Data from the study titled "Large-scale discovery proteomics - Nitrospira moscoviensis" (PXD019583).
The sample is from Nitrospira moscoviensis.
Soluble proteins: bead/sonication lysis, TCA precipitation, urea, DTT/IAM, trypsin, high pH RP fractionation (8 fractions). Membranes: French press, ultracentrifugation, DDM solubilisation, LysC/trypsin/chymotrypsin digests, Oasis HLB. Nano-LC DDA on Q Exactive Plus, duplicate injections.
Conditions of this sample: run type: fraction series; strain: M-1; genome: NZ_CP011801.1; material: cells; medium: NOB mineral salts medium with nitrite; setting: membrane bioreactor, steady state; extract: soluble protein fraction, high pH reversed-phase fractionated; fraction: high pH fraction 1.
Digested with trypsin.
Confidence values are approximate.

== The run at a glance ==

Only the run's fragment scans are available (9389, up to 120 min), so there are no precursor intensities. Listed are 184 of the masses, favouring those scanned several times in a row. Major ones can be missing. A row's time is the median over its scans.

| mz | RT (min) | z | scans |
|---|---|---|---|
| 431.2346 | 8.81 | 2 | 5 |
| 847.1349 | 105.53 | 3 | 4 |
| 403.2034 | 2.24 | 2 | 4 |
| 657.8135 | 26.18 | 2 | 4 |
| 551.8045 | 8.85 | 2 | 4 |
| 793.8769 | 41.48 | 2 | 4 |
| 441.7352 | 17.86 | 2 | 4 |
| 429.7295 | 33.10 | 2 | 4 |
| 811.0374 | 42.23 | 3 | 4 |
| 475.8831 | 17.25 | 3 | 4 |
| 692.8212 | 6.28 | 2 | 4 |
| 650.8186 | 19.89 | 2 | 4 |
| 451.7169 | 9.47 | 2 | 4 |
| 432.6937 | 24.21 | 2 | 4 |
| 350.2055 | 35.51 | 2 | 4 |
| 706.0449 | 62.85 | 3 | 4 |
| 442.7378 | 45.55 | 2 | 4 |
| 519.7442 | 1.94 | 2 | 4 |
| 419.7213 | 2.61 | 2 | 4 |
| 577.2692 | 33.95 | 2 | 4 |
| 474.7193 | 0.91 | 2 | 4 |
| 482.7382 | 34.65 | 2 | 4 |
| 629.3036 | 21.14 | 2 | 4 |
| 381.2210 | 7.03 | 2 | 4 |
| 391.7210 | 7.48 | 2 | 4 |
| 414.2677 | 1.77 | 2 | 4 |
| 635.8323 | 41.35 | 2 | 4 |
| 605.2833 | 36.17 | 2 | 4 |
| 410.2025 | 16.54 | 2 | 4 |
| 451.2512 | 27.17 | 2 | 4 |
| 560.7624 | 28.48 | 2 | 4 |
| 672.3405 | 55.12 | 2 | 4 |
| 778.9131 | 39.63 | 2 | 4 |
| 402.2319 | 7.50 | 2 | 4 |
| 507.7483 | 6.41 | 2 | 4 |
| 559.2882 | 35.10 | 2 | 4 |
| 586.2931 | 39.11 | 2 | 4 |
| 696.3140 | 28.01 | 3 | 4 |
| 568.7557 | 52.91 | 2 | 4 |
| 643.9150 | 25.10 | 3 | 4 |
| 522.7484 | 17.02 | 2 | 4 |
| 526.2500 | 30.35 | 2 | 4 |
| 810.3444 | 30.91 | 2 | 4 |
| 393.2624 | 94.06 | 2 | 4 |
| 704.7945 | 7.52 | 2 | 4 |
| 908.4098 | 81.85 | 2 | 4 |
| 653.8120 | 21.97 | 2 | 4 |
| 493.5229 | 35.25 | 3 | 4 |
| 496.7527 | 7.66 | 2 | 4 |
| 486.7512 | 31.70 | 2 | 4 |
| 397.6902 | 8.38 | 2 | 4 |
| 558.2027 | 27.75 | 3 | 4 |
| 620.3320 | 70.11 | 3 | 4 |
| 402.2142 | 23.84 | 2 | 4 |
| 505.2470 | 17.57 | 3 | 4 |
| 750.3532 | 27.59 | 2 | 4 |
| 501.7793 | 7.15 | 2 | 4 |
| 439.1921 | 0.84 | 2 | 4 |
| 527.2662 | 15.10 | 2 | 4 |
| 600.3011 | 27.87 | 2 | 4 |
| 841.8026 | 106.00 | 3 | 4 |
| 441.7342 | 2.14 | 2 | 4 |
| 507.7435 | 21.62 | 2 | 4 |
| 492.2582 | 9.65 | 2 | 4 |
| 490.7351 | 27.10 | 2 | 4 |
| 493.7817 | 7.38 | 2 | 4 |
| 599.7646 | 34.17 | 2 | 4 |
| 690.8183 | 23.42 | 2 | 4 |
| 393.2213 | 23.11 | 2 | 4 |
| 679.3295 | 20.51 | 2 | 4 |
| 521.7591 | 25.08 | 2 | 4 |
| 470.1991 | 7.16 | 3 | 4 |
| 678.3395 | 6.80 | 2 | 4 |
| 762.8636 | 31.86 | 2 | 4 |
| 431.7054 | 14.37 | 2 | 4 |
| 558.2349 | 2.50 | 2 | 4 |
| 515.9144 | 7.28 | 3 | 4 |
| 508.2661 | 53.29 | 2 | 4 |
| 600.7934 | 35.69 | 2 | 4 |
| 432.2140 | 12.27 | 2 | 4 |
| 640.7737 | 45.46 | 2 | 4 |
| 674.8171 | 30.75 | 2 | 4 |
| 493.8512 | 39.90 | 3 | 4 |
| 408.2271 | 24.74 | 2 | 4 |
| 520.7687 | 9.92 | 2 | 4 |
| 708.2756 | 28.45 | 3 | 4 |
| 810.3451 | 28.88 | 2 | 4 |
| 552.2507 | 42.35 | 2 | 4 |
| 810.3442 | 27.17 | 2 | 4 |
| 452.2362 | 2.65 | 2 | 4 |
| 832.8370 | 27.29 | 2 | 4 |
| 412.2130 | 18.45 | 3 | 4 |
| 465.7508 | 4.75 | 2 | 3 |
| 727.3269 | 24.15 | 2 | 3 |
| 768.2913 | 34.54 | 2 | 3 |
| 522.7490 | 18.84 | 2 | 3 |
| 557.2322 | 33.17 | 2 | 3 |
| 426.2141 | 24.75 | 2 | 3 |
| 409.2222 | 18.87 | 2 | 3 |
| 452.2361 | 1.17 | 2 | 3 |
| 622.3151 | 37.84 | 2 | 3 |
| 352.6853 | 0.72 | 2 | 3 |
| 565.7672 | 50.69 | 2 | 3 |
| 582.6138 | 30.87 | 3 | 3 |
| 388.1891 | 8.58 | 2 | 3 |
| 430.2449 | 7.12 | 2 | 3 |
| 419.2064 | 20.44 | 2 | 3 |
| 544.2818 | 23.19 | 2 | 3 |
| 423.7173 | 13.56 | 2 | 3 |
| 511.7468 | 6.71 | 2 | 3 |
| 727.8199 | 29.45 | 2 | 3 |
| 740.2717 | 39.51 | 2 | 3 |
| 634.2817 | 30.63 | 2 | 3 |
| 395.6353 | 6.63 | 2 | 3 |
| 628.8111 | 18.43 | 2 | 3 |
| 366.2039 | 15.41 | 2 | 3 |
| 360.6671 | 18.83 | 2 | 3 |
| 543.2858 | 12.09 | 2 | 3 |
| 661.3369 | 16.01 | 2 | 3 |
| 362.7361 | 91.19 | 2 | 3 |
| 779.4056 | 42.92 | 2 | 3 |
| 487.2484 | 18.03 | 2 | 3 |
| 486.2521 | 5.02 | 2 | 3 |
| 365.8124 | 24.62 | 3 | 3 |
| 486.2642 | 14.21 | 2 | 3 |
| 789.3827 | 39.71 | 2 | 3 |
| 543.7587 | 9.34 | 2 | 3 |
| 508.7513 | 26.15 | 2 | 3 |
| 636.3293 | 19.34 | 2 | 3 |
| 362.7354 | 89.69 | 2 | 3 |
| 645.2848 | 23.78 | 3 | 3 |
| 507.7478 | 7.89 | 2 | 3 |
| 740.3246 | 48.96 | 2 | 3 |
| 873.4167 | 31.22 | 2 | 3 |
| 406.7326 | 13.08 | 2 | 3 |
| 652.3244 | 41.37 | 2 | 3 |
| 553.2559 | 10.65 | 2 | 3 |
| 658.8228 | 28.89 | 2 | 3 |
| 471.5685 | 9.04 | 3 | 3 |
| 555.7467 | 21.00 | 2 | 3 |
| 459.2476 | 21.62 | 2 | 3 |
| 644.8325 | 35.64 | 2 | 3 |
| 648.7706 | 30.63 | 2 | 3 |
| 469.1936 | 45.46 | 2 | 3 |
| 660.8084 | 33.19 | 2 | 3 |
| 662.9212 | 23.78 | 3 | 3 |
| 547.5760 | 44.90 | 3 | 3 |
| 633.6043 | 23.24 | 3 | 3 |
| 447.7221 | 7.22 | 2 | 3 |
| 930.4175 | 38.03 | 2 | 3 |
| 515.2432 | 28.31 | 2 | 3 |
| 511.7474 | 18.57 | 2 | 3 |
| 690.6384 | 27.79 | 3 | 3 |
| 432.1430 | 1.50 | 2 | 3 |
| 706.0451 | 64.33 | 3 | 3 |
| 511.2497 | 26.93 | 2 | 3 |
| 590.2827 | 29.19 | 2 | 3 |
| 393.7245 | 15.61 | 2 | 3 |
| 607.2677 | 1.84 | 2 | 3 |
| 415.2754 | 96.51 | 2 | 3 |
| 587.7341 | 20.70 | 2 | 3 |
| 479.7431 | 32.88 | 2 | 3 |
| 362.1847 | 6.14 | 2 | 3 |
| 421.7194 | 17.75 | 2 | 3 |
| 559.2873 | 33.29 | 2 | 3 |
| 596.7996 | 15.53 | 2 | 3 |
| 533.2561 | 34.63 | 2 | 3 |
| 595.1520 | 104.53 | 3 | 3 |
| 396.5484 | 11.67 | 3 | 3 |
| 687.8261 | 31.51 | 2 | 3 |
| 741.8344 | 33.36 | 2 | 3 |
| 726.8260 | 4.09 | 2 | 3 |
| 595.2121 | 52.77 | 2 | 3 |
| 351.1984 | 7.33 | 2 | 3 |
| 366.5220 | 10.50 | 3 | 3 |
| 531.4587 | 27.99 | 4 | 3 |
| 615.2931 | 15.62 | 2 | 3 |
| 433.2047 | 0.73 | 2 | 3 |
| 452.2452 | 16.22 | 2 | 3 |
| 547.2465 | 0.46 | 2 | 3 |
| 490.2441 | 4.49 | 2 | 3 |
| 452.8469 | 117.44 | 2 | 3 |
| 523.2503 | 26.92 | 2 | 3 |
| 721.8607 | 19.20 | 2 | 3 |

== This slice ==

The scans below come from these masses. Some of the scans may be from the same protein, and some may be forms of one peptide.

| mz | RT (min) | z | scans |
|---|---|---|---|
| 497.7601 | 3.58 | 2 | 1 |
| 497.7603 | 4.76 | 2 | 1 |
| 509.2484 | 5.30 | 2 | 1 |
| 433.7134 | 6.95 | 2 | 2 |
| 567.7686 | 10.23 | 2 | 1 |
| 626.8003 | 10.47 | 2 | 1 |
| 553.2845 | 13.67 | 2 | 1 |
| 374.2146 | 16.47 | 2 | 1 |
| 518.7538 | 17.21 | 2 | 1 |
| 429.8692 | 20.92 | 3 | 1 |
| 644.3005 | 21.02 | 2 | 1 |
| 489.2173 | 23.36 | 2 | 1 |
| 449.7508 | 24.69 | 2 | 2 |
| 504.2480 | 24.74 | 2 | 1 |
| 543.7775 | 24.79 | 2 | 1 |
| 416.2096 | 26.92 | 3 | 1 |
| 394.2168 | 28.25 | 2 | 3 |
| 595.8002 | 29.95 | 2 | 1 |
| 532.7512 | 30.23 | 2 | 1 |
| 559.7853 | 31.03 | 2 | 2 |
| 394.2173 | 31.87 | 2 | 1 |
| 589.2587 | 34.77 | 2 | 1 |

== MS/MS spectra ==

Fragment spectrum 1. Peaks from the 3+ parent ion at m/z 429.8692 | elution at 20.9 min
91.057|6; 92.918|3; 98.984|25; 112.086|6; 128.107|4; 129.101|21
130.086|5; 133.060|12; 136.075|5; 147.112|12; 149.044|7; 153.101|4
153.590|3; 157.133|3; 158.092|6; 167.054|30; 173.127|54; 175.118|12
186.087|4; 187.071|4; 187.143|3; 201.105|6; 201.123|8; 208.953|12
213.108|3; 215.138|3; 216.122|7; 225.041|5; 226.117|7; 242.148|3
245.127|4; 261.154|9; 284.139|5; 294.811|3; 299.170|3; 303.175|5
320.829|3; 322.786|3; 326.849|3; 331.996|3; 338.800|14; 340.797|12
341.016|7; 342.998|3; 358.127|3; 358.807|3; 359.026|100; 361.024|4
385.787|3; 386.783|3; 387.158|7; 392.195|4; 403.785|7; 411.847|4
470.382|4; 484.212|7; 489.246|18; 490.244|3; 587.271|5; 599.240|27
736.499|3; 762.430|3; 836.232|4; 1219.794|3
Annotated peaks:
* 147.112 = y1+ +K
* 261.154 = y2+ +N
* 392.195 = y3+ +M
* 489.246 = y4+ +P
* 245.127 = y4++
* 201.123 = b2+ +SI
* 587.271 = b5+ +DRD
* 129.101 = y1-H2O+
* 130.086 = y1-NH3+
* 173.127 = a2+
* 387.158 = internal-DRD
* 484.212 = internal-DRDP
* 112.086 = Imm-R-NH3
Likeliest peptide: SIDRDPDPMNK [99%]
Protein: Outer membrane lipoprotein BamD-like domain-containing protein (NITMOv2_0710, A0A0K2G847)

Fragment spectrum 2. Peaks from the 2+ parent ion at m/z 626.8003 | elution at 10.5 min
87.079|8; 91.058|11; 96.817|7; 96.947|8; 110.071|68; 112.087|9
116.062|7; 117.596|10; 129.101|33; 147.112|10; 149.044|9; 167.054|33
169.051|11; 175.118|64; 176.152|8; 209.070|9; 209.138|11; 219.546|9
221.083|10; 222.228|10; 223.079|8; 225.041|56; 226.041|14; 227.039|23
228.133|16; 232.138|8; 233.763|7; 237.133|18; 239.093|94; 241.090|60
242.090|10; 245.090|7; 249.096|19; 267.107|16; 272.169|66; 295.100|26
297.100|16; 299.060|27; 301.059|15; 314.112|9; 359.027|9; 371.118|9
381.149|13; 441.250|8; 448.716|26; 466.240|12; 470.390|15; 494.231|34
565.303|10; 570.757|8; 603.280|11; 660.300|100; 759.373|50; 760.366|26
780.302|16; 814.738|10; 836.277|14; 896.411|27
Annotated peaks:
* 175.118 = y1+ +R
* 603.280 = y6+
* 660.300 = y7+ +G
* 759.373 = y8+ +V
* 448.716 = y9++ +H
* 228.133 = b2+ +IN
* 494.231 = b4+ +EH
* 760.366 = b8-H2O+
* 466.240 = a4+
* 381.149 = internal-NEH
* 110.071 = Imm-H
* 112.087 = Imm-R-NH3
Likeliest peptide: INEHVGGANADR [99%]
Protein: Putative helicase (NITMOv2_3787, A0A0K2GGT4)

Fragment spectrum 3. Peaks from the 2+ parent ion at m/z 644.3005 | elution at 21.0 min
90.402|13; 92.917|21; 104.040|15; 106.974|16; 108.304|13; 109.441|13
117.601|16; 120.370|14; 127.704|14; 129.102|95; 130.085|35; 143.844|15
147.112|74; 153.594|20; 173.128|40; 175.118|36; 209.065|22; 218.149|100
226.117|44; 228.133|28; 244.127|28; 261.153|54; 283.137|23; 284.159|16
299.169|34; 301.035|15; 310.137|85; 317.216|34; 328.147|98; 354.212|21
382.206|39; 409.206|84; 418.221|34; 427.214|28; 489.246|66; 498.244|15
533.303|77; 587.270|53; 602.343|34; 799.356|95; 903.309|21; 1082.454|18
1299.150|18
The same neutral mass as scan 1, in a different charge state and at about the same time. The peaks in common include that scan's b5+, y1+, y2+ and y4+.
Annotated peaks:
* 147.112 = y1+ +K
* 261.153 = y2+ +N
* 489.246 = y4+ +PM
* 587.270 = b5+
* 799.356 = b7+ +PD
* 129.102 = y1-H2O+
* 130.085 = y1-NH3+
* 244.127 = y2-NH3+
* 173.128 = a2+
* 310.137 = internal-PDP
Likeliest peptide: SIDRDPDPMNK [90%]
Protein: Outer membrane lipoprotein BamD-like domain-containing protein (NITMOv2_0710, A0A0K2G847)

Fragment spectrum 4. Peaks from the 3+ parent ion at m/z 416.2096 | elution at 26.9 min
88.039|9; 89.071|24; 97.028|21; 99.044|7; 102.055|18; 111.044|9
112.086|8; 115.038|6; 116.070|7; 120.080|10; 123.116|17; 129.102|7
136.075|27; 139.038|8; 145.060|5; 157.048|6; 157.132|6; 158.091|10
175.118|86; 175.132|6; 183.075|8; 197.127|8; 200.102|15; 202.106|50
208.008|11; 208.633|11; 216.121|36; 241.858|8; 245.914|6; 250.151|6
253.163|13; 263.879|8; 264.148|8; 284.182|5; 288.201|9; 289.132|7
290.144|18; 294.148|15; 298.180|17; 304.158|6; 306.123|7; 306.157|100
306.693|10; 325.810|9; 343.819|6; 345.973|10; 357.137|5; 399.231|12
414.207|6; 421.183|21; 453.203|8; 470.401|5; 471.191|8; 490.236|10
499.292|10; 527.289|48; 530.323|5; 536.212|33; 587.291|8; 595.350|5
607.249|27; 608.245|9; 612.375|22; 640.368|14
Annotated peaks:
* 175.118 = y1+ +R
* 306.157 = y2+ +M
* 421.183 = y3+ +D
* 536.212 = y4+ +D
* 607.249 = y5+ +A
* 399.231 = b3+ +IRE
* 527.289 = b4+ +Q
* 264.148 = b4++
* 640.368 = b5+ +L
* 158.091 = y1-NH3+
* 289.132 = y2-NH3+
* 253.163 = b2-NH3+
* 499.292 = a4+
* 612.375 = a5+
* 414.207 = internal-REQ
* 88.039 = Imm-D
* 102.055 = Imm-E
* 112.086 = Imm-R-NH3
Likeliest peptide: IREQLADDMR [99%]
Protein: Putative helicase (NITMOv2_3787, A0A0K2GGT4)

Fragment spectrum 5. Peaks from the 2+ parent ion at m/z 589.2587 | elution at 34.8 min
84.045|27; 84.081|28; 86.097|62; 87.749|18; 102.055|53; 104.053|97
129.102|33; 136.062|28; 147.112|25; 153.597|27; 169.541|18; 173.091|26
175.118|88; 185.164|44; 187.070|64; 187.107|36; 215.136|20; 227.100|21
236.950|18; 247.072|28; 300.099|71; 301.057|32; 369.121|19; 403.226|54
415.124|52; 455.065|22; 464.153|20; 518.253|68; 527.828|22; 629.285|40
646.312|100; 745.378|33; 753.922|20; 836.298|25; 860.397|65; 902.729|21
Annotated peaks:
* 175.118 = y1+ +R
* 403.226 = y3+ +VE
* 518.253 = y4+ +D
* 646.312 = y5+ +Q
* 745.378 = y6+ +V
* 860.397 = y7+ +D
* 187.070 = b2+ +EG
* 629.285 = y5-NH3+
* 300.099 = b3-H2O+
* 415.124 = b4-H2O+
* 102.055 = a1+
* 247.072 = internal-MD
* 84.045 = Imm-E-H2O
* 104.053 = Imm-M
Likeliest peptide: EGMDVQDVER [99%]
Protein: Acetate kinase (ackA, A0A0K2GDC4)

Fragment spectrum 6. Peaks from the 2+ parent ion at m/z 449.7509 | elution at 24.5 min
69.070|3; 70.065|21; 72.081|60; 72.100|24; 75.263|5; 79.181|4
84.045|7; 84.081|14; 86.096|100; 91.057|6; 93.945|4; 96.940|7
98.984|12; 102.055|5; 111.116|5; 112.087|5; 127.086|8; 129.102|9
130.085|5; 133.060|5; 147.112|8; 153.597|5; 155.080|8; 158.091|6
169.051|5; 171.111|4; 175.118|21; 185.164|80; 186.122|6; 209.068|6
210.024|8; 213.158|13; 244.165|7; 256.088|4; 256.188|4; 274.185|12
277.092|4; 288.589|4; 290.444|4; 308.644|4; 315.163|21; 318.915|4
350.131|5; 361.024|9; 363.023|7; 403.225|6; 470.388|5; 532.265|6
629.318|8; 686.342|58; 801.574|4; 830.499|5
Annotated peaks:
* 175.118 = y1+ +R
* 274.185 = y2+ +V
* 403.225 = y3+ +E
* 532.265 = y4+ +E
* 629.318 = y5+ +P
* 315.163 = y5++
* 686.342 = y6+ +G
* 213.158 = b2+ +VI
* 158.091 = y1-NH3+
* 185.164 = a2+
* 127.086 = internal-GP-CO
* 155.080 = internal-GP
* 171.111 = internal-IG
* 70.065 = Imm-P
* 72.081 = Imm-V
* 84.045 = Imm-E-H2O
* 86.096 = Imm-L/I
* 102.055 = Imm-E
* 112.087 = Imm-R-NH3
Likeliest peptide: VIGPEEVR [99%]
Protein: Putative helicase (NITMOv2_3787, A0A0K2GGT4)

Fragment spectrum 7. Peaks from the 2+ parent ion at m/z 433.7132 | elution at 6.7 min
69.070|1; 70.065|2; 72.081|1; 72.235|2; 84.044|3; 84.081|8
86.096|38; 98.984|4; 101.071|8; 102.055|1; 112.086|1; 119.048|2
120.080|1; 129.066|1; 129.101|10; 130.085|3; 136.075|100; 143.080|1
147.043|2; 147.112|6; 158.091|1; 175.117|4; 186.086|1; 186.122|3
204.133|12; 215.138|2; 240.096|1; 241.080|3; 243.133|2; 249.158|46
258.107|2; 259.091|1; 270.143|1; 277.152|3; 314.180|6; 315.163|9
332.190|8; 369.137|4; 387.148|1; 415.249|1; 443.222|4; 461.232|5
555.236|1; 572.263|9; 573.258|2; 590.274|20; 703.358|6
Annotated peaks:
* 147.112 = y1+ +K
* 204.133 = y2+ +G
* 332.190 = y3+ +Q
* 461.232 = y4+ +E
* 590.274 = y5+ +E
* 703.358 = y6+ +I
* 277.152 = b2+ +YI
* 129.101 = y1-H2O+
* 130.085 = y1-NH3+
* 186.122 = y2-H2O+
* 314.180 = y3-H2O+
* 315.163 = y3-NH3+
* 443.222 = y4-H2O+
* 572.263 = y5-H2O+
* 249.158 = a2+
* 158.091 = internal-QG-CO
* 186.086 = internal-QG
* 215.138 = internal-IE-CO
* 240.096 = internal-EQ-H2O
* 241.080 = internal-EE-H2O
* 243.133 = internal-IE
* 258.107 = internal-EQ
* 259.091 = internal-EE
* 369.137 = internal-EEQ-H2O
* 387.148 = internal-EEQ
* 84.044 = Imm-E-H2O
* 84.081 = Imm-K-NH3
* 86.096 = Imm-L/I
* 101.071 = Imm-Q
* 102.055 = Imm-E
* 136.075 = Imm-Y
Likeliest peptide: YIEEQGK [99%]
Protein: K(+)-insensitive pyrophosphate-energized proton pump (hppA, A0A0K2GGC2)

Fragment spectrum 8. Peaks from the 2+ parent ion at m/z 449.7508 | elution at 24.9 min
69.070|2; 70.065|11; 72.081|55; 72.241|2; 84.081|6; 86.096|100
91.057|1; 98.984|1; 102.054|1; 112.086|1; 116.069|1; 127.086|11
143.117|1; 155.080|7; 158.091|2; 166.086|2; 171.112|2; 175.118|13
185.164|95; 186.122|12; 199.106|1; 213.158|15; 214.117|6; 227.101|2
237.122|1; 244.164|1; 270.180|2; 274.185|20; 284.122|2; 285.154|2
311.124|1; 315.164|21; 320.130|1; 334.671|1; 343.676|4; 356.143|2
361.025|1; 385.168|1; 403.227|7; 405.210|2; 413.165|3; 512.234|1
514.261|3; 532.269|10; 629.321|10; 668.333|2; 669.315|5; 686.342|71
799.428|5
The same precursor as scan 6 and at about the same time. Shared peaks include that scan's b2+, y1+, y2+, y3+, y4+, y5+, y5++ and y6+.
Annotated peaks:
* 175.118 = y1+ +R
* 274.185 = y2+ +V
* 403.227 = y3+ +E
* 532.269 = y4+ +E
* 629.321 = y5+ +P
* 315.164 = y5++
* 686.342 = y6+ +G
* 343.676 = y6++
* 799.428 = y7+ +I
* 213.158 = b2+ +VI
* 270.180 = b3+ +G
* 158.091 = y1-NH3+
* 514.261 = y4-H2O+
* 668.333 = y6-H2O+
* 669.315 = y6-NH3+
* 334.671 = y6-H2O++
* 185.164 = a2+
* 127.086 = internal-GP-CO
* 143.117 = internal-IG-CO
* 155.080 = internal-GP
* 171.112 = internal-IG
* 199.106 = internal-PE-CO
* 227.101 = internal-PE
* 284.122 = internal-GPE
* 356.143 = internal-PEE
* 413.165 = internal-GPEE
* 70.065 = Imm-P
* 72.081 = Imm-V
* 86.096 = Imm-L/I
* 102.054 = Imm-E
* 112.086 = Imm-R-NH3
Likeliest peptide: VIGPEEVR [99%]
Protein: Putative helicase (NITMOv2_3787, A0A0K2GGT4)

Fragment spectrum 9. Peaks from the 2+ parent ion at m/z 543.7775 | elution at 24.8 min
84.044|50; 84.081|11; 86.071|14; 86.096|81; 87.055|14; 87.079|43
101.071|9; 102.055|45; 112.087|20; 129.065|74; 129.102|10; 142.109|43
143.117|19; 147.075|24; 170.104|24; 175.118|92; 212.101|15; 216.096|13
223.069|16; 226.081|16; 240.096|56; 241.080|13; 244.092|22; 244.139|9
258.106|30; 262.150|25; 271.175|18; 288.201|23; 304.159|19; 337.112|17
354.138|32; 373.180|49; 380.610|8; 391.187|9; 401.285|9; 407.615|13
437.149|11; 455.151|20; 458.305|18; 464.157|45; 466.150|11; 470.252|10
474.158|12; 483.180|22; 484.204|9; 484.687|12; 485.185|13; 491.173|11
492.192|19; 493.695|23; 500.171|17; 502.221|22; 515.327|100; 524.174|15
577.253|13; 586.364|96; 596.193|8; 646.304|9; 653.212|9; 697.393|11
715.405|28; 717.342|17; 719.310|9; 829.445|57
Annotated peaks:
* 175.118 = y1+ +R
* 288.201 = y2+ +L
* 401.285 = y3+ +I
* 458.305 = y4+ +G
* 515.327 = y5+ +G
* 586.364 = y6+ +A
* 715.405 = y7+ +E
* 829.445 = y8+ +N
* 258.106 = b2+ +EQ
* 271.175 = y2-NH3+
* 697.393 = y7-H2O+
* 470.252 = y9-H2O++
* 240.096 = b2-H2O+
* 241.080 = b2-NH3+
* 354.138 = b3-H2O+
* 483.180 = b4-H2O+
* 102.055 = a1+
* 129.065 = internal-AG
* 216.096 = internal-NE-CO
* 226.081 = internal-NE-H2O
* 244.092 = internal-NE
* 84.044 = Imm-E-H2O
* 86.096 = Imm-L/I
* 87.055 = Imm-N
* 101.071 = Imm-Q
* 112.087 = Imm-R-NH3
Likeliest peptide: EQNEAGGILR [99%]
Protein: Putative helicase (NITMOv2_3787, A0A0K2GGT4)

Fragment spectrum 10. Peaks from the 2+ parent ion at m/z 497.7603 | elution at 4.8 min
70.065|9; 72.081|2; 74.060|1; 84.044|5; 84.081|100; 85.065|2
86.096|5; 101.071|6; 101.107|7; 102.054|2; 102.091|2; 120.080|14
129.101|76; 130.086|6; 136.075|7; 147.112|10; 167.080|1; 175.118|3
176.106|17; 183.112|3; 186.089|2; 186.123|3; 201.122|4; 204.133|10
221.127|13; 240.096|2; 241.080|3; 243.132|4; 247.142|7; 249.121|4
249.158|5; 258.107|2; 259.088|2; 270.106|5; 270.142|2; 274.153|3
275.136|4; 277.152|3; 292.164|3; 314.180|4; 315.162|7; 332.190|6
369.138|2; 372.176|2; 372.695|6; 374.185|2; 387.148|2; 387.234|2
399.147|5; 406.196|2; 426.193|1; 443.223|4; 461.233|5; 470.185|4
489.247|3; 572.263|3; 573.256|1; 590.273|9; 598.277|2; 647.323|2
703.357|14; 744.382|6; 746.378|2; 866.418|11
Relative to scan 7, this peptide measures about 128.09 Da heavier. Shared peaks include that scan's y1+, y2+, y3+, y4+, y5+ and y6+.
Annotated peaks:
* 147.112 = y1+ +K
* 204.133 = y2+ +G
* 332.190 = y3+ +Q
* 461.233 = y4+ +E
* 590.273 = y5+ +E
* 703.357 = y6+ +I
* 866.418 = y7+ +Y
* 292.164 = b2+ +KY
* 129.101 = y1-H2O+
* 130.086 = y1-NH3+
* 186.123 = y2-H2O+
* 314.180 = y3-H2O+
* 315.162 = y3-NH3+
* 443.223 = y4-H2O+
* 572.263 = y5-H2O+
* 274.153 = b2-H2O+
* 275.136 = b2-NH3+
* 387.234 = b3-H2O+
* 101.107 = a1+
* 489.247 = precursor-NH3++
* 369.138 = internal-EEQ-H2O
* 372.176 = internal-IEE
* 387.148 = internal-EEQ
* 406.196 = internal-YIE
* 84.044 = Imm-E-H2O
* 84.081 = Imm-K-NH3
* 86.096 = Imm-L/I
* 101.071 = Imm-Q
* 102.054 = Imm-E
* 136.075 = Imm-Y
Likeliest peptide: KYIEEQGK [99%]
Protein: K(+)-insensitive pyrophosphate-energized proton pump (hppA, A0A0K2GGC2)

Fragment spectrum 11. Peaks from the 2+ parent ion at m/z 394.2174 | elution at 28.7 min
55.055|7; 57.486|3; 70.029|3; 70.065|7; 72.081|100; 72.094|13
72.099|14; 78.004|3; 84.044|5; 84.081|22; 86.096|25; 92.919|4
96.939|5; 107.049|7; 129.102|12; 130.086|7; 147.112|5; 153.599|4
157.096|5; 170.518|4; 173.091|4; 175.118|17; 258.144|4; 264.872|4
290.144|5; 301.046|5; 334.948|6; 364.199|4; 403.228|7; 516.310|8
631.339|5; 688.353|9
Annotated peaks:
* 175.118 = y1+ +R
* 290.144 = y2+ +D
* 403.228 = y3+ +L
* 516.310 = y4+ +I
* 631.339 = y5+ +D
* 688.353 = y6+ +G
* 157.096 = b2+ +VG
* 129.102 = a2+
* 72.081 = Imm-V
* 86.096 = Imm-L/I
Likeliest peptide: VGDILDR [99%]
Protein: Putative periplasmic or secreted lipoprotein (NITMOv2_4353, A0A0K2GIN3)

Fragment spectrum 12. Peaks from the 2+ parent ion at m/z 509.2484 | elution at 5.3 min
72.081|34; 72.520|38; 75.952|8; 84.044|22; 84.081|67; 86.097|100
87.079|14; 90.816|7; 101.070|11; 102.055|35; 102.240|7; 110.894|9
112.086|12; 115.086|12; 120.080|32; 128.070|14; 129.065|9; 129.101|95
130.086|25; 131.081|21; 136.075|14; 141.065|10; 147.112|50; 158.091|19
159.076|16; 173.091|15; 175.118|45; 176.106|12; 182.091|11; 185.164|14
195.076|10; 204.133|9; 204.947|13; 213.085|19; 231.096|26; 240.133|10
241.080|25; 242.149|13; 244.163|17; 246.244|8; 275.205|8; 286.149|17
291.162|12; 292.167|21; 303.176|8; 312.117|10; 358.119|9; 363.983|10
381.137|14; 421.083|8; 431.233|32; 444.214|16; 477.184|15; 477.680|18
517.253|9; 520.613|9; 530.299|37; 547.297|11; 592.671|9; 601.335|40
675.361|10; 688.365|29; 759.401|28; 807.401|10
Annotated peaks:
* 175.118 = y1+ +R
* 303.176 = y2+ +Q
* 431.233 = y3+ +Q
* 530.299 = y4+ +V
* 601.335 = y5+ +A
* 688.365 = y6+ +S
* 759.401 = y7+ +A
* 158.091 = y1-NH3+
* 286.149 = y2-NH3+
* 241.080 = b2-H2O+
* 312.117 = b3-H2O+
* 102.055 = a1+
* 231.096 = a2+
* 72.081 = Imm-V
* 84.044 = Imm-E-H2O
* 101.070 = Imm-Q
* 112.086 = Imm-R-NH3
Likeliest peptide: EEASAVQQR [99%]
Protein: Tetratricopeptide repeat protein (NITMOv2_0020, A0A0K2G6J2)

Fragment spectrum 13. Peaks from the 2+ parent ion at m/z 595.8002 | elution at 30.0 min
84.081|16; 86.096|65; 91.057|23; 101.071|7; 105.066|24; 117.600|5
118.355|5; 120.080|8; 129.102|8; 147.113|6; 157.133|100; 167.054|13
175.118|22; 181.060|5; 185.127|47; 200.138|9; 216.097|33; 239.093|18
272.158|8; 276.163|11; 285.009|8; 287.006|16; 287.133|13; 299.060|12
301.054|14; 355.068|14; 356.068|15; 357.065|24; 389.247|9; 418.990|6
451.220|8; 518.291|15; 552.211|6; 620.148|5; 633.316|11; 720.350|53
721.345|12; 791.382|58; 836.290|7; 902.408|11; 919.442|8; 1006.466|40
Annotated peaks:
* 175.118 = y1+ +R
* 276.163 = y2+ +T
* 389.247 = y3+ +L
* 518.291 = y4+ +E
* 633.316 = y5+ +D
* 720.350 = y6+ +S
* 791.382 = y7+ +A
* 919.442 = y8+ +Q
* 1006.466 = y9+ +S
* 185.127 = b2+ +AL
* 272.158 = b3+ +S
* 902.408 = y8-NH3+
* 451.220 = y8-H2O++
* 157.133 = a2+
* 216.097 = internal-SQ
* 287.133 = internal-SQA
* 86.096 = Imm-L/I
* 101.071 = Imm-Q
Likeliest peptide: ALSQASDELTR [99%]
Protein: DNA mismatch repair protein MutS (mutS, A0A0K2GIR2)

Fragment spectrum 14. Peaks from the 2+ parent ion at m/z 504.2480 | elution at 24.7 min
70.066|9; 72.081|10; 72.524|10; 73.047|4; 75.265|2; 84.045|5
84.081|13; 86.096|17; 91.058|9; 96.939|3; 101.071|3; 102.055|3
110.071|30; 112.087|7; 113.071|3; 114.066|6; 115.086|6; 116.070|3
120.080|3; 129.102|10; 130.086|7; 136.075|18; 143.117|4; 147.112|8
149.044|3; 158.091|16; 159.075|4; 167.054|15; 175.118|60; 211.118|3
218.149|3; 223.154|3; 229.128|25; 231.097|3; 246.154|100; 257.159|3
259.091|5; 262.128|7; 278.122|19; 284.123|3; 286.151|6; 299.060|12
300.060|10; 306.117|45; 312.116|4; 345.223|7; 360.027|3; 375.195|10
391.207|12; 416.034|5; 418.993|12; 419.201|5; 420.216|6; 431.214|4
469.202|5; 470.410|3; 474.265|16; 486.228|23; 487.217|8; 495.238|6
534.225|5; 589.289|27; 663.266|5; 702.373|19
Annotated peaks:
* 175.118 = y1+ +R
* 345.223 = y3+ +AV
* 474.265 = y4+ +E
* 589.289 = y5+ +D
* 702.373 = y6+ +L
* 420.216 = y7++ +H
* 306.117 = b3+ +(-17.03)-QGH
* 419.201 = b4+ +L
* 534.225 = b5+ +D
* 663.266 = b6+ +E
* 158.091 = y1-NH3+
* 257.159 = y2-NH3+
* 84.045 = a1+
* 278.122 = a3+
* 391.207 = a4+
* 495.238 = precursor-H2O++
* 72.081 = Imm-V
* 86.096 = Imm-L/I
* 101.071 = Imm-Q
* 102.055 = Imm-E
* 110.071 = Imm-H
* 112.087 = Imm-R-NH3
Likeliest peptide: (-17.03)-QGHLDEAVR [99%]
Protein: Tetratricopeptide repeat protein (NITMOv2_0020, A0A0K2G6J2)

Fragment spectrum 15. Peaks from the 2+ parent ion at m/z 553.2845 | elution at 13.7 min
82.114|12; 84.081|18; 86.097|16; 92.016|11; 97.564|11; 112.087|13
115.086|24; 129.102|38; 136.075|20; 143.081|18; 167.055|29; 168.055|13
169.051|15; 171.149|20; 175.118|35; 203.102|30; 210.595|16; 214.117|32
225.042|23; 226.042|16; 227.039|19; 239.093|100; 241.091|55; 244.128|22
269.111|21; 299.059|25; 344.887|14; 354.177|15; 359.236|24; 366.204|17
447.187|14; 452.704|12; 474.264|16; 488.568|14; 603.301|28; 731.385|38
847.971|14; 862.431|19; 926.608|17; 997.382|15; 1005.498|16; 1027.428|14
Annotated peaks:
* 175.118 = y1+ +R
* 359.236 = y3+ +AL
* 474.264 = y4+ +D
* 603.301 = y5+ +E
* 731.385 = y6+ +K
* 366.204 = y6++
* 862.431 = y7+ +M
* 143.081 = b2+ +AA
* 244.128 = b3+ +T
* 115.086 = a2+
* 84.081 = Imm-K-NH3
* 86.097 = Imm-L/I
* 112.087 = Imm-R-NH3
Likeliest peptide: AATMKEDALR [99%]
Protein: Tetratricopeptide repeat protein (NITMOv2_0020, A0A0K2G6J2)

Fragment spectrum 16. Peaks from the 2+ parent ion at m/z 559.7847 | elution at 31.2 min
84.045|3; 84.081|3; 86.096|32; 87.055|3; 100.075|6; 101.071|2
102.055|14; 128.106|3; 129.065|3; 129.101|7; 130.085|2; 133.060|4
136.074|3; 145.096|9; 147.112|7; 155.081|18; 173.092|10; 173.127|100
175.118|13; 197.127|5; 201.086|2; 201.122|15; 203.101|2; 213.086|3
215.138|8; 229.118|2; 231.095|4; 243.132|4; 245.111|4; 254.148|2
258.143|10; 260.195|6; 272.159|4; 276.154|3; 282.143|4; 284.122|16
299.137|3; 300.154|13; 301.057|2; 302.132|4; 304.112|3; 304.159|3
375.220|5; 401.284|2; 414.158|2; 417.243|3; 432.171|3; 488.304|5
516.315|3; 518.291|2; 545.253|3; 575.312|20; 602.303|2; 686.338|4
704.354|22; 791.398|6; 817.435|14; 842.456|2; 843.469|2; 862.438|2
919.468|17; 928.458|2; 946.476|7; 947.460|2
Annotated peaks:
* 175.118 = y1+ +R
* 304.159 = y2+ +E
* 417.243 = y3+ +L
* 518.291 = y4+ +T
* 575.312 = y5+ +G
* 704.354 = y6+ +E
* 817.435 = y7+ +I
* 946.476 = y8+ +E
* 173.092 = b2+ +AT
* 302.132 = b3+ +E
* 686.338 = y6-H2O+
* 928.458 = y8-H2O+
* 155.081 = b2-H2O+
* 284.122 = b3-H2O+
* 145.096 = a2+
* 254.148 = internal-GTL-H2O
* 272.159 = internal-GTL
* 282.143 = internal-IEG-H2O
* 300.154 = internal-IEG
* 84.045 = Imm-E-H2O
* 86.096 = Imm-L/I
* 102.055 = Imm-E
Likeliest peptide: ATEIEGTLER [99%]
Protein: Tetratricopeptide repeat protein (NITMOv2_0020, A0A0K2G6J2)

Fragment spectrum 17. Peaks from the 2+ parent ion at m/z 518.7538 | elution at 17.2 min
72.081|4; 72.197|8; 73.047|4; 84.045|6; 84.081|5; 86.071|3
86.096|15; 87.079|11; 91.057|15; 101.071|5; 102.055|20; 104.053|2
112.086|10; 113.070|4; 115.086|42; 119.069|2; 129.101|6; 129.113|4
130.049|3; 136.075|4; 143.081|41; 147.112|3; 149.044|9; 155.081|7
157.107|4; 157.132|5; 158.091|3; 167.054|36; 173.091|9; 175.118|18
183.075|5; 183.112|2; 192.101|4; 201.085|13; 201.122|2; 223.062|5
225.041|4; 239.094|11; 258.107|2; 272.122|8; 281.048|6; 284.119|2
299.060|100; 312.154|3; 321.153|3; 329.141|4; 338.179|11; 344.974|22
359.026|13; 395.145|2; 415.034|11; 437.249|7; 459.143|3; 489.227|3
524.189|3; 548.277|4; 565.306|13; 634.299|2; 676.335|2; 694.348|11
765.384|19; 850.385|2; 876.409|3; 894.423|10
Annotated peaks:
* 175.118 = y1+ +R
* 338.179 = y2+ +Y
* 437.249 = y3+ +V
* 565.306 = y4+ +Q
* 694.348 = y5+ +E
* 765.384 = y6+ +A
* 894.423 = y7+ +E
* 143.081 = b2+ +AA
* 272.122 = b3+ +E
* 157.107 = y1-H2O+
* 158.091 = y1-NH3+
* 321.153 = y2-NH3+
* 548.277 = y4-NH3+
* 676.335 = y5-H2O+
* 876.409 = y7-H2O+
* 115.086 = a2+
* 329.141 = internal-AEQ
* 72.081 = Imm-V
* 84.045 = Imm-E-H2O
* 101.071 = Imm-Q
* 102.055 = Imm-E
* 112.086 = Imm-R-NH3
* 129.113 = Imm-R
* 136.075 = Imm-Y
Likeliest peptide: AAEAEQVYR [99%]
Protein: Tetratricopeptide repeat protein (NITMOv2_0020, A0A0K2G6J2)

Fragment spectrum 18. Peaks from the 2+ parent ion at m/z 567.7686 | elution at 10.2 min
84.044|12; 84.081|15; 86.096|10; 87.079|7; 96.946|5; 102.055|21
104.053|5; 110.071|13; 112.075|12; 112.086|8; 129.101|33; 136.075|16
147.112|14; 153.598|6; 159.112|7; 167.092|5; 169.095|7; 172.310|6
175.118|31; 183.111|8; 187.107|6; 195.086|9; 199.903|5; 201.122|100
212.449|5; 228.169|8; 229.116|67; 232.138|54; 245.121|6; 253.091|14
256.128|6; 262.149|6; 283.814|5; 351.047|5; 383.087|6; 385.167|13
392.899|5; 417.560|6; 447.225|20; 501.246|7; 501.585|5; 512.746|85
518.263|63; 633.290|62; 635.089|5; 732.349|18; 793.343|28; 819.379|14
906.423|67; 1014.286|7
Annotated peaks:
* 175.118 = y1+ +R
* 262.149 = y2+ +S
* 447.225 = y4+ +GQ
* 518.263 = y5+ +A
* 633.290 = y6+ +D
* 732.349 = y7+ +V
* 819.379 = y8+ +S
* 906.423 = y9+ +S
* 229.116 = b2+ +VE
* 245.121 = y2-NH3+
* 385.167 = b4-H2O+
* 201.122 = a2+
* 159.112 = internal-SV-CO
* 169.095 = internal-SV-H2O
* 187.107 = internal-SV
* 84.044 = Imm-E-H2O
* 102.055 = Imm-E
* 112.086 = Imm-R-NH3
Likeliest peptide: VESSVDAGQSR [99%]
Protein: Pentapeptide repeat-containing protein (NITMOv2_1338, A0A0K2G9W8)

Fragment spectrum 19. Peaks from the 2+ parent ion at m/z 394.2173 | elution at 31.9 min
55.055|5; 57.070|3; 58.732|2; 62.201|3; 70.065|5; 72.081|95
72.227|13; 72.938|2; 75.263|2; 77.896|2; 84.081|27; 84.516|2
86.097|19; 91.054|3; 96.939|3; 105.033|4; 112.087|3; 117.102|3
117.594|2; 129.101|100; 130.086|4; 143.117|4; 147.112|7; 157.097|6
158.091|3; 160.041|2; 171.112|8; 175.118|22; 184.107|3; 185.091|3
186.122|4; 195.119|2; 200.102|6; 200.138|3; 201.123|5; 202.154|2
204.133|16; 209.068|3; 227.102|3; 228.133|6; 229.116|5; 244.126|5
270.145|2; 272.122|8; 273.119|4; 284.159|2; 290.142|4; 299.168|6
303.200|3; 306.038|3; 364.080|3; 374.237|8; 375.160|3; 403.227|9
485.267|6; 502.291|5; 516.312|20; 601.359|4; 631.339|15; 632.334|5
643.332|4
Same precursor as scan 11, but 3 min later. Shared peaks include scan 11's b2+, y1+, y2+, y3+, y4+ and y5+.
Annotated peaks:
* 175.118 = y1+ +R
* 290.142 = y2+ +D
* 403.227 = y3+ +L
* 516.312 = y4+ +I
* 631.339 = y5+ +D
* 157.097 = b2+ +VG
* 272.122 = b3+ +D
* 158.091 = y1-NH3+
* 273.119 = y2-NH3+
* 129.101 = a2+
* 244.126 = a3+
* 201.123 = internal-DI-CO
* 229.116 = internal-DI
* 72.081 = Imm-V
* 86.097 = Imm-L/I
* 112.087 = Imm-R-NH3
Likeliest peptide: VGDILDR [98%]
Protein: Putative periplasmic or secreted lipoprotein (NITMOv2_4353, A0A0K2GIN3)

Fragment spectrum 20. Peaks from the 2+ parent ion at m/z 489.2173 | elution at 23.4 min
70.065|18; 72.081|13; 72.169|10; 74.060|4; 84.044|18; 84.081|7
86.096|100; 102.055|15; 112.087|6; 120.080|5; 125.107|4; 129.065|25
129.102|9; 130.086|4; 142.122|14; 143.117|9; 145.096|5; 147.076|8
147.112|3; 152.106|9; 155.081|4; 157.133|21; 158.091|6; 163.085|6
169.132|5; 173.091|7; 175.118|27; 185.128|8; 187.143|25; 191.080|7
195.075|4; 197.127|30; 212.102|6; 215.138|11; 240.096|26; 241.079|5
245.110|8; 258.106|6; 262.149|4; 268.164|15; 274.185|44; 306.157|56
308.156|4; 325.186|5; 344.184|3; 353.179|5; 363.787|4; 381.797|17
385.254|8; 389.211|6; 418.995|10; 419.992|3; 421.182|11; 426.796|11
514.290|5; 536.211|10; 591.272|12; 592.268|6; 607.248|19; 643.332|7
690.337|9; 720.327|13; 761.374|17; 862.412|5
Compared with scan 4, this peptide measures about 269.19 Da lighter. The peaks in common include that scan's y1+, y2+, y3+, y4+ and y5+. Moved by the same mass: that scan's b4+ to 258.106 (b2+ here).
Annotated peaks:
* 175.118 = y1+ +R
* 306.157 = y2+ +M
* 421.182 = y3+ +D
* 536.211 = y4+ +D
* 607.248 = y5+ +A
* 720.327 = y6+ +L
* 258.106 = b2+ +EQ
* 158.091 = y1-NH3+
* 240.096 = b2-H2O+
* 241.079 = b2-NH3+
* 353.179 = b3-H2O+
* 102.055 = a1+
* 84.044 = Imm-E-H2O
* 86.096 = Imm-L/I
* 112.087 = Imm-R-NH3
Likeliest peptide: EQLADDMR [99%]
Protein: Putative helicase (NITMOv2_3787, A0A0K2GGT4)
Apparently also in the isolation window: LTAVSDDVR/2 at m/z 488.26, with b2+ 215.138, y2+ 274.185, y3+ 389.211, y5+ 591.272, y6+ 690.337, y7+ 761.374

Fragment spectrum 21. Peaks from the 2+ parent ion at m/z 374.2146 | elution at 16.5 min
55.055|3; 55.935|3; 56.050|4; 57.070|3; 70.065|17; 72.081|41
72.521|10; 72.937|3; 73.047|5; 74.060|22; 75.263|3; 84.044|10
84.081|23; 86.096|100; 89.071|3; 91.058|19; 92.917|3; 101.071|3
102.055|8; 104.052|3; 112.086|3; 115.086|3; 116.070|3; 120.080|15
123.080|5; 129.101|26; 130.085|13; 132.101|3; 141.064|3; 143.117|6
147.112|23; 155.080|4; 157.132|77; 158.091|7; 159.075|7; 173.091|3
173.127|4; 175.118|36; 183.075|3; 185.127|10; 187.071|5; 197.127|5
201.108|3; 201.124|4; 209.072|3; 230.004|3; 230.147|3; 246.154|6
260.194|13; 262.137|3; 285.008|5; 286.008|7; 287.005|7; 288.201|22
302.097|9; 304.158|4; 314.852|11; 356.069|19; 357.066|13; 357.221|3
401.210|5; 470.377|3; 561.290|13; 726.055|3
Annotated peaks:
* 147.112 = y1+ +K
* 260.194 = y2+ +L
* 159.075 = b2+ +TG
* 401.210 = b4+ +IE
* 129.101 = y1-H2O+
* 130.085 = y1-NH3+
* 141.064 = b2-H2O+
* 74.060 = a1+
* 84.044 = Imm-E-H2O
* 84.081 = Imm-K-NH3
* 86.096 = Imm-L/I
* 102.055 = Imm-E
Likeliest peptide: TGIESLK [95%]
Protein: DNA mismatch repair protein MutS (mutS, A0A0K2GIR2)

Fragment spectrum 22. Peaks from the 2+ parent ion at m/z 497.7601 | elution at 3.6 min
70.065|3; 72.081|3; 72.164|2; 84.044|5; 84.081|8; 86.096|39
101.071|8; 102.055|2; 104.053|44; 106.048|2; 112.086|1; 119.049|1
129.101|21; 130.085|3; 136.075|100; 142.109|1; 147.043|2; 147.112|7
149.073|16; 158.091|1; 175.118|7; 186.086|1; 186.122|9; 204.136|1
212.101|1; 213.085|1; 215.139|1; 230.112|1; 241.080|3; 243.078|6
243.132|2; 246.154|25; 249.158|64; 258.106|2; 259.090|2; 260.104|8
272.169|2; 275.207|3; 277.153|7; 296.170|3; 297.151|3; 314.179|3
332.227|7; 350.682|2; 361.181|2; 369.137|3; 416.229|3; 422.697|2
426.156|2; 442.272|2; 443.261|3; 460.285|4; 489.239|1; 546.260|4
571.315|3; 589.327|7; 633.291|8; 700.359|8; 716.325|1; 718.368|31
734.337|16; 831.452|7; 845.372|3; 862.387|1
Compared with scan 7, the neutral mass is about 128.09 Da heavier. Shared peaks include that scan's b2+ and y1+. Moved by the same mass: scan 7's y2+ to 332.227 (y3+ here), y3+ to 460.285 (y4+ here), y4+ to 589.327 (y5+ here), y5+ to 718.368 (y6+ here), y6+ to 831.452 (y7+ here).
Annotated peaks:
* 147.112 = y1+ +K
* 275.207 = y2+ +K
* 332.227 = y3+ +G
* 460.285 = y4+ +Q
* 589.327 = y5+ +E
* 718.368 = y6+ +E
* 831.452 = y7+ +I
* 416.229 = y7++
* 277.153 = b2+ +YI
* 129.101 = y1-H2O+
* 130.085 = y1-NH3+
* 442.272 = y4-H2O+
* 443.261 = y4-NH3+
* 571.315 = y5-H2O+
* 700.359 = y6-H2O+
* 350.682 = y6-H2O++
* 249.158 = a2+
* 158.091 = internal-QG-CO
* 186.086 = internal-QG
* 186.122 = internal-GK
* 215.139 = internal-IE-CO
* 230.112 = internal-EQ-CO
* 241.080 = internal-EE-H2O
* 243.132 = internal-IE
* 258.106 = internal-EQ
* 259.090 = internal-EE
* 314.179 = internal-QGK
* 84.044 = Imm-E-H2O
* 84.081 = Imm-K-NH3
* 86.096 = Imm-L/I
* 101.071 = Imm-Q
* 102.055 = Imm-E
* 136.075 = Imm-Y
Likeliest peptide: YIEEQGKK [99%]
Protein: K(+)-insensitive pyrophosphate-energized proton pump (hppA, A0A0K2GGC2)
Apparently also in the isolation window: MQTSGQDAR/2 at m/z 497.22, with y1+ 175.118, y2+ 246.154, b2+ 260.104, y3+ 361.181, y4+ 489.239, y5+ 546.260, y6+ 633.291, y7+ 734.337

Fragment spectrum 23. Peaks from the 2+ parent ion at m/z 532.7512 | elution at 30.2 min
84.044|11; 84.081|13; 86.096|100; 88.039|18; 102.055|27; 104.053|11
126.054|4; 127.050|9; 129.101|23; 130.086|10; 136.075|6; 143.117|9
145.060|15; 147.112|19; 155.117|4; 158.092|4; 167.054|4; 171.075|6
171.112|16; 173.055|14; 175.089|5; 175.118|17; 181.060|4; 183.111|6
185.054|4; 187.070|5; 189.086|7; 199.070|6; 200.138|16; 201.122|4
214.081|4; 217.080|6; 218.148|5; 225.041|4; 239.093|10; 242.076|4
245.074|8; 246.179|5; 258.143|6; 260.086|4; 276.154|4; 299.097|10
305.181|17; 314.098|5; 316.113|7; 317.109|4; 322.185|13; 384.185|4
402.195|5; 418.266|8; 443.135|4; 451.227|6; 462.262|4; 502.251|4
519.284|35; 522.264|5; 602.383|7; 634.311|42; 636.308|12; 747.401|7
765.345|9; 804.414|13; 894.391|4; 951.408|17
Annotated peaks:
* 175.118 = y1+ +R
* 322.185 = y2+ +F
* 451.227 = y3+ +E
* 522.264 = y4+ +A
* 636.308 = y5+ +N
* 765.345 = y6+ +E
* 894.391 = y7+ +E
* 951.408 = y8+ +G
* 171.112 = b2+ +LG
* 158.092 = y1-NH3+
* 143.117 = a2+
* 316.113 = internal-GEE
* 84.044 = Imm-E-H2O
* 86.096 = Imm-L/I
* 102.055 = Imm-E
Likeliest peptide: LGEENAEFR [99%]
Protein: Putative helicase (NITMOv2_3787, A0A0K2GGT4)

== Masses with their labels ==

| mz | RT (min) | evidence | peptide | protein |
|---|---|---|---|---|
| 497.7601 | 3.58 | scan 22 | YIEEQGKK | hppA |
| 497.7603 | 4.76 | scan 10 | KYIEEQGK | hppA |
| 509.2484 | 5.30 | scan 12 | EEASAVQQR | Tetratricopeptide repeat protein (A0A0K2G6J2) |
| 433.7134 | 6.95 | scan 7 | YIEEQGK | hppA |
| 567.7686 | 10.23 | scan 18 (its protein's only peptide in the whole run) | VESSVDAGQSR | Pentapeptide repeat-containing protein (A0A0K2G9W8) (rests on one peptide) |
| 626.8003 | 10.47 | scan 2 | INEHVGGANADR | Putative helicase (A0A0K2GGT4) |
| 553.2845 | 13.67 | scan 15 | AATMKEDALR | Tetratricopeptide repeat protein (A0A0K2G6J2) |
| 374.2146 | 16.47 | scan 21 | TGIESLK | mutS |
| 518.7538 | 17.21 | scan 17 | AAEAEQVYR | Tetratricopeptide repeat protein (A0A0K2G6J2) |
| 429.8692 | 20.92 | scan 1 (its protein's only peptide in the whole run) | SIDRDPDPMNK | Outer membrane lipoprotein BamD-like domain-containing protein (A0A0K2G847) (rests on one peptide) |
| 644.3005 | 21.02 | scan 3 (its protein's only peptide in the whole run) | SIDRDPDPMNK | Outer membrane lipoprotein BamD-like domain-containing protein (A0A0K2G847) (rests on one peptide) |
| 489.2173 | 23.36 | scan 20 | EQLADDMR | Putative helicase (A0A0K2GGT4) |
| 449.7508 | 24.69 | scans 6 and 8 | VIGPEEVR | Putative helicase (A0A0K2GGT4) |
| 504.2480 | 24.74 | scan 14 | (-17.03)-QGHLDEAVR | Tetratricopeptide repeat protein (A0A0K2G6J2) |
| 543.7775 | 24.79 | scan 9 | EQNEAGGILR | Putative helicase (A0A0K2GGT4) |
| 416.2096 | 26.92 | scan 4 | IREQLADDMR | Putative helicase (A0A0K2GGT4) |
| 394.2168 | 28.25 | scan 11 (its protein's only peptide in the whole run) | VGDILDR | Putative periplasmic or secreted lipoprotein (A0A0K2GIN3) (rests on one peptide) |
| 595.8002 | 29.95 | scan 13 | ALSQASDELTR | mutS |
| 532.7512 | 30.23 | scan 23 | LGEENAEFR | Putative helicase (A0A0K2GGT4) |
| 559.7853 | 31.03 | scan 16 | ATEIEGTLER | Tetratricopeptide repeat protein (A0A0K2G6J2) |
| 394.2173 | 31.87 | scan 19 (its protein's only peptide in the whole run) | VGDILDR | Putative periplasmic or secreted lipoprotein (A0A0K2GIN3) (rests on one peptide) |
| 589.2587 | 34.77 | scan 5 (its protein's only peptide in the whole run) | EGMDVQDVER | ackA (rests on one peptide) |

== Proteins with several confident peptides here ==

- Scans 2, 4, 6, 8, 9, 20 and 23: 6 peptides of Putative helicase (NITMOv2_3787, A0A0K2GGT4). These scans cover residues 74-83, 235-242, 244-252, 512-521 and 552-563 of its 593 residues.
- Scans 7, 10 and 22: 3 peptides of K(+)-insensitive pyrophosphate-energized proton pump (hppA, A0A0K2GGC2). These scans cover residues 631-639 of its 685 residues.
- Scans 12, 14, 15, 16 and 17: 5 peptides of Tetratricopeptide repeat protein (NITMOv2_0020, A0A0K2G6J2). These scans cover residues 212-221, 452-460, 464-473, 498-506 and 533-541 of its 558 residues.
- Scans 13 and 21: 2 peptides of DNA mismatch repair protein MutS (mutS, A0A0K2GIR2). These scans cover residues 166-176 and 476-482 of its 884 residues.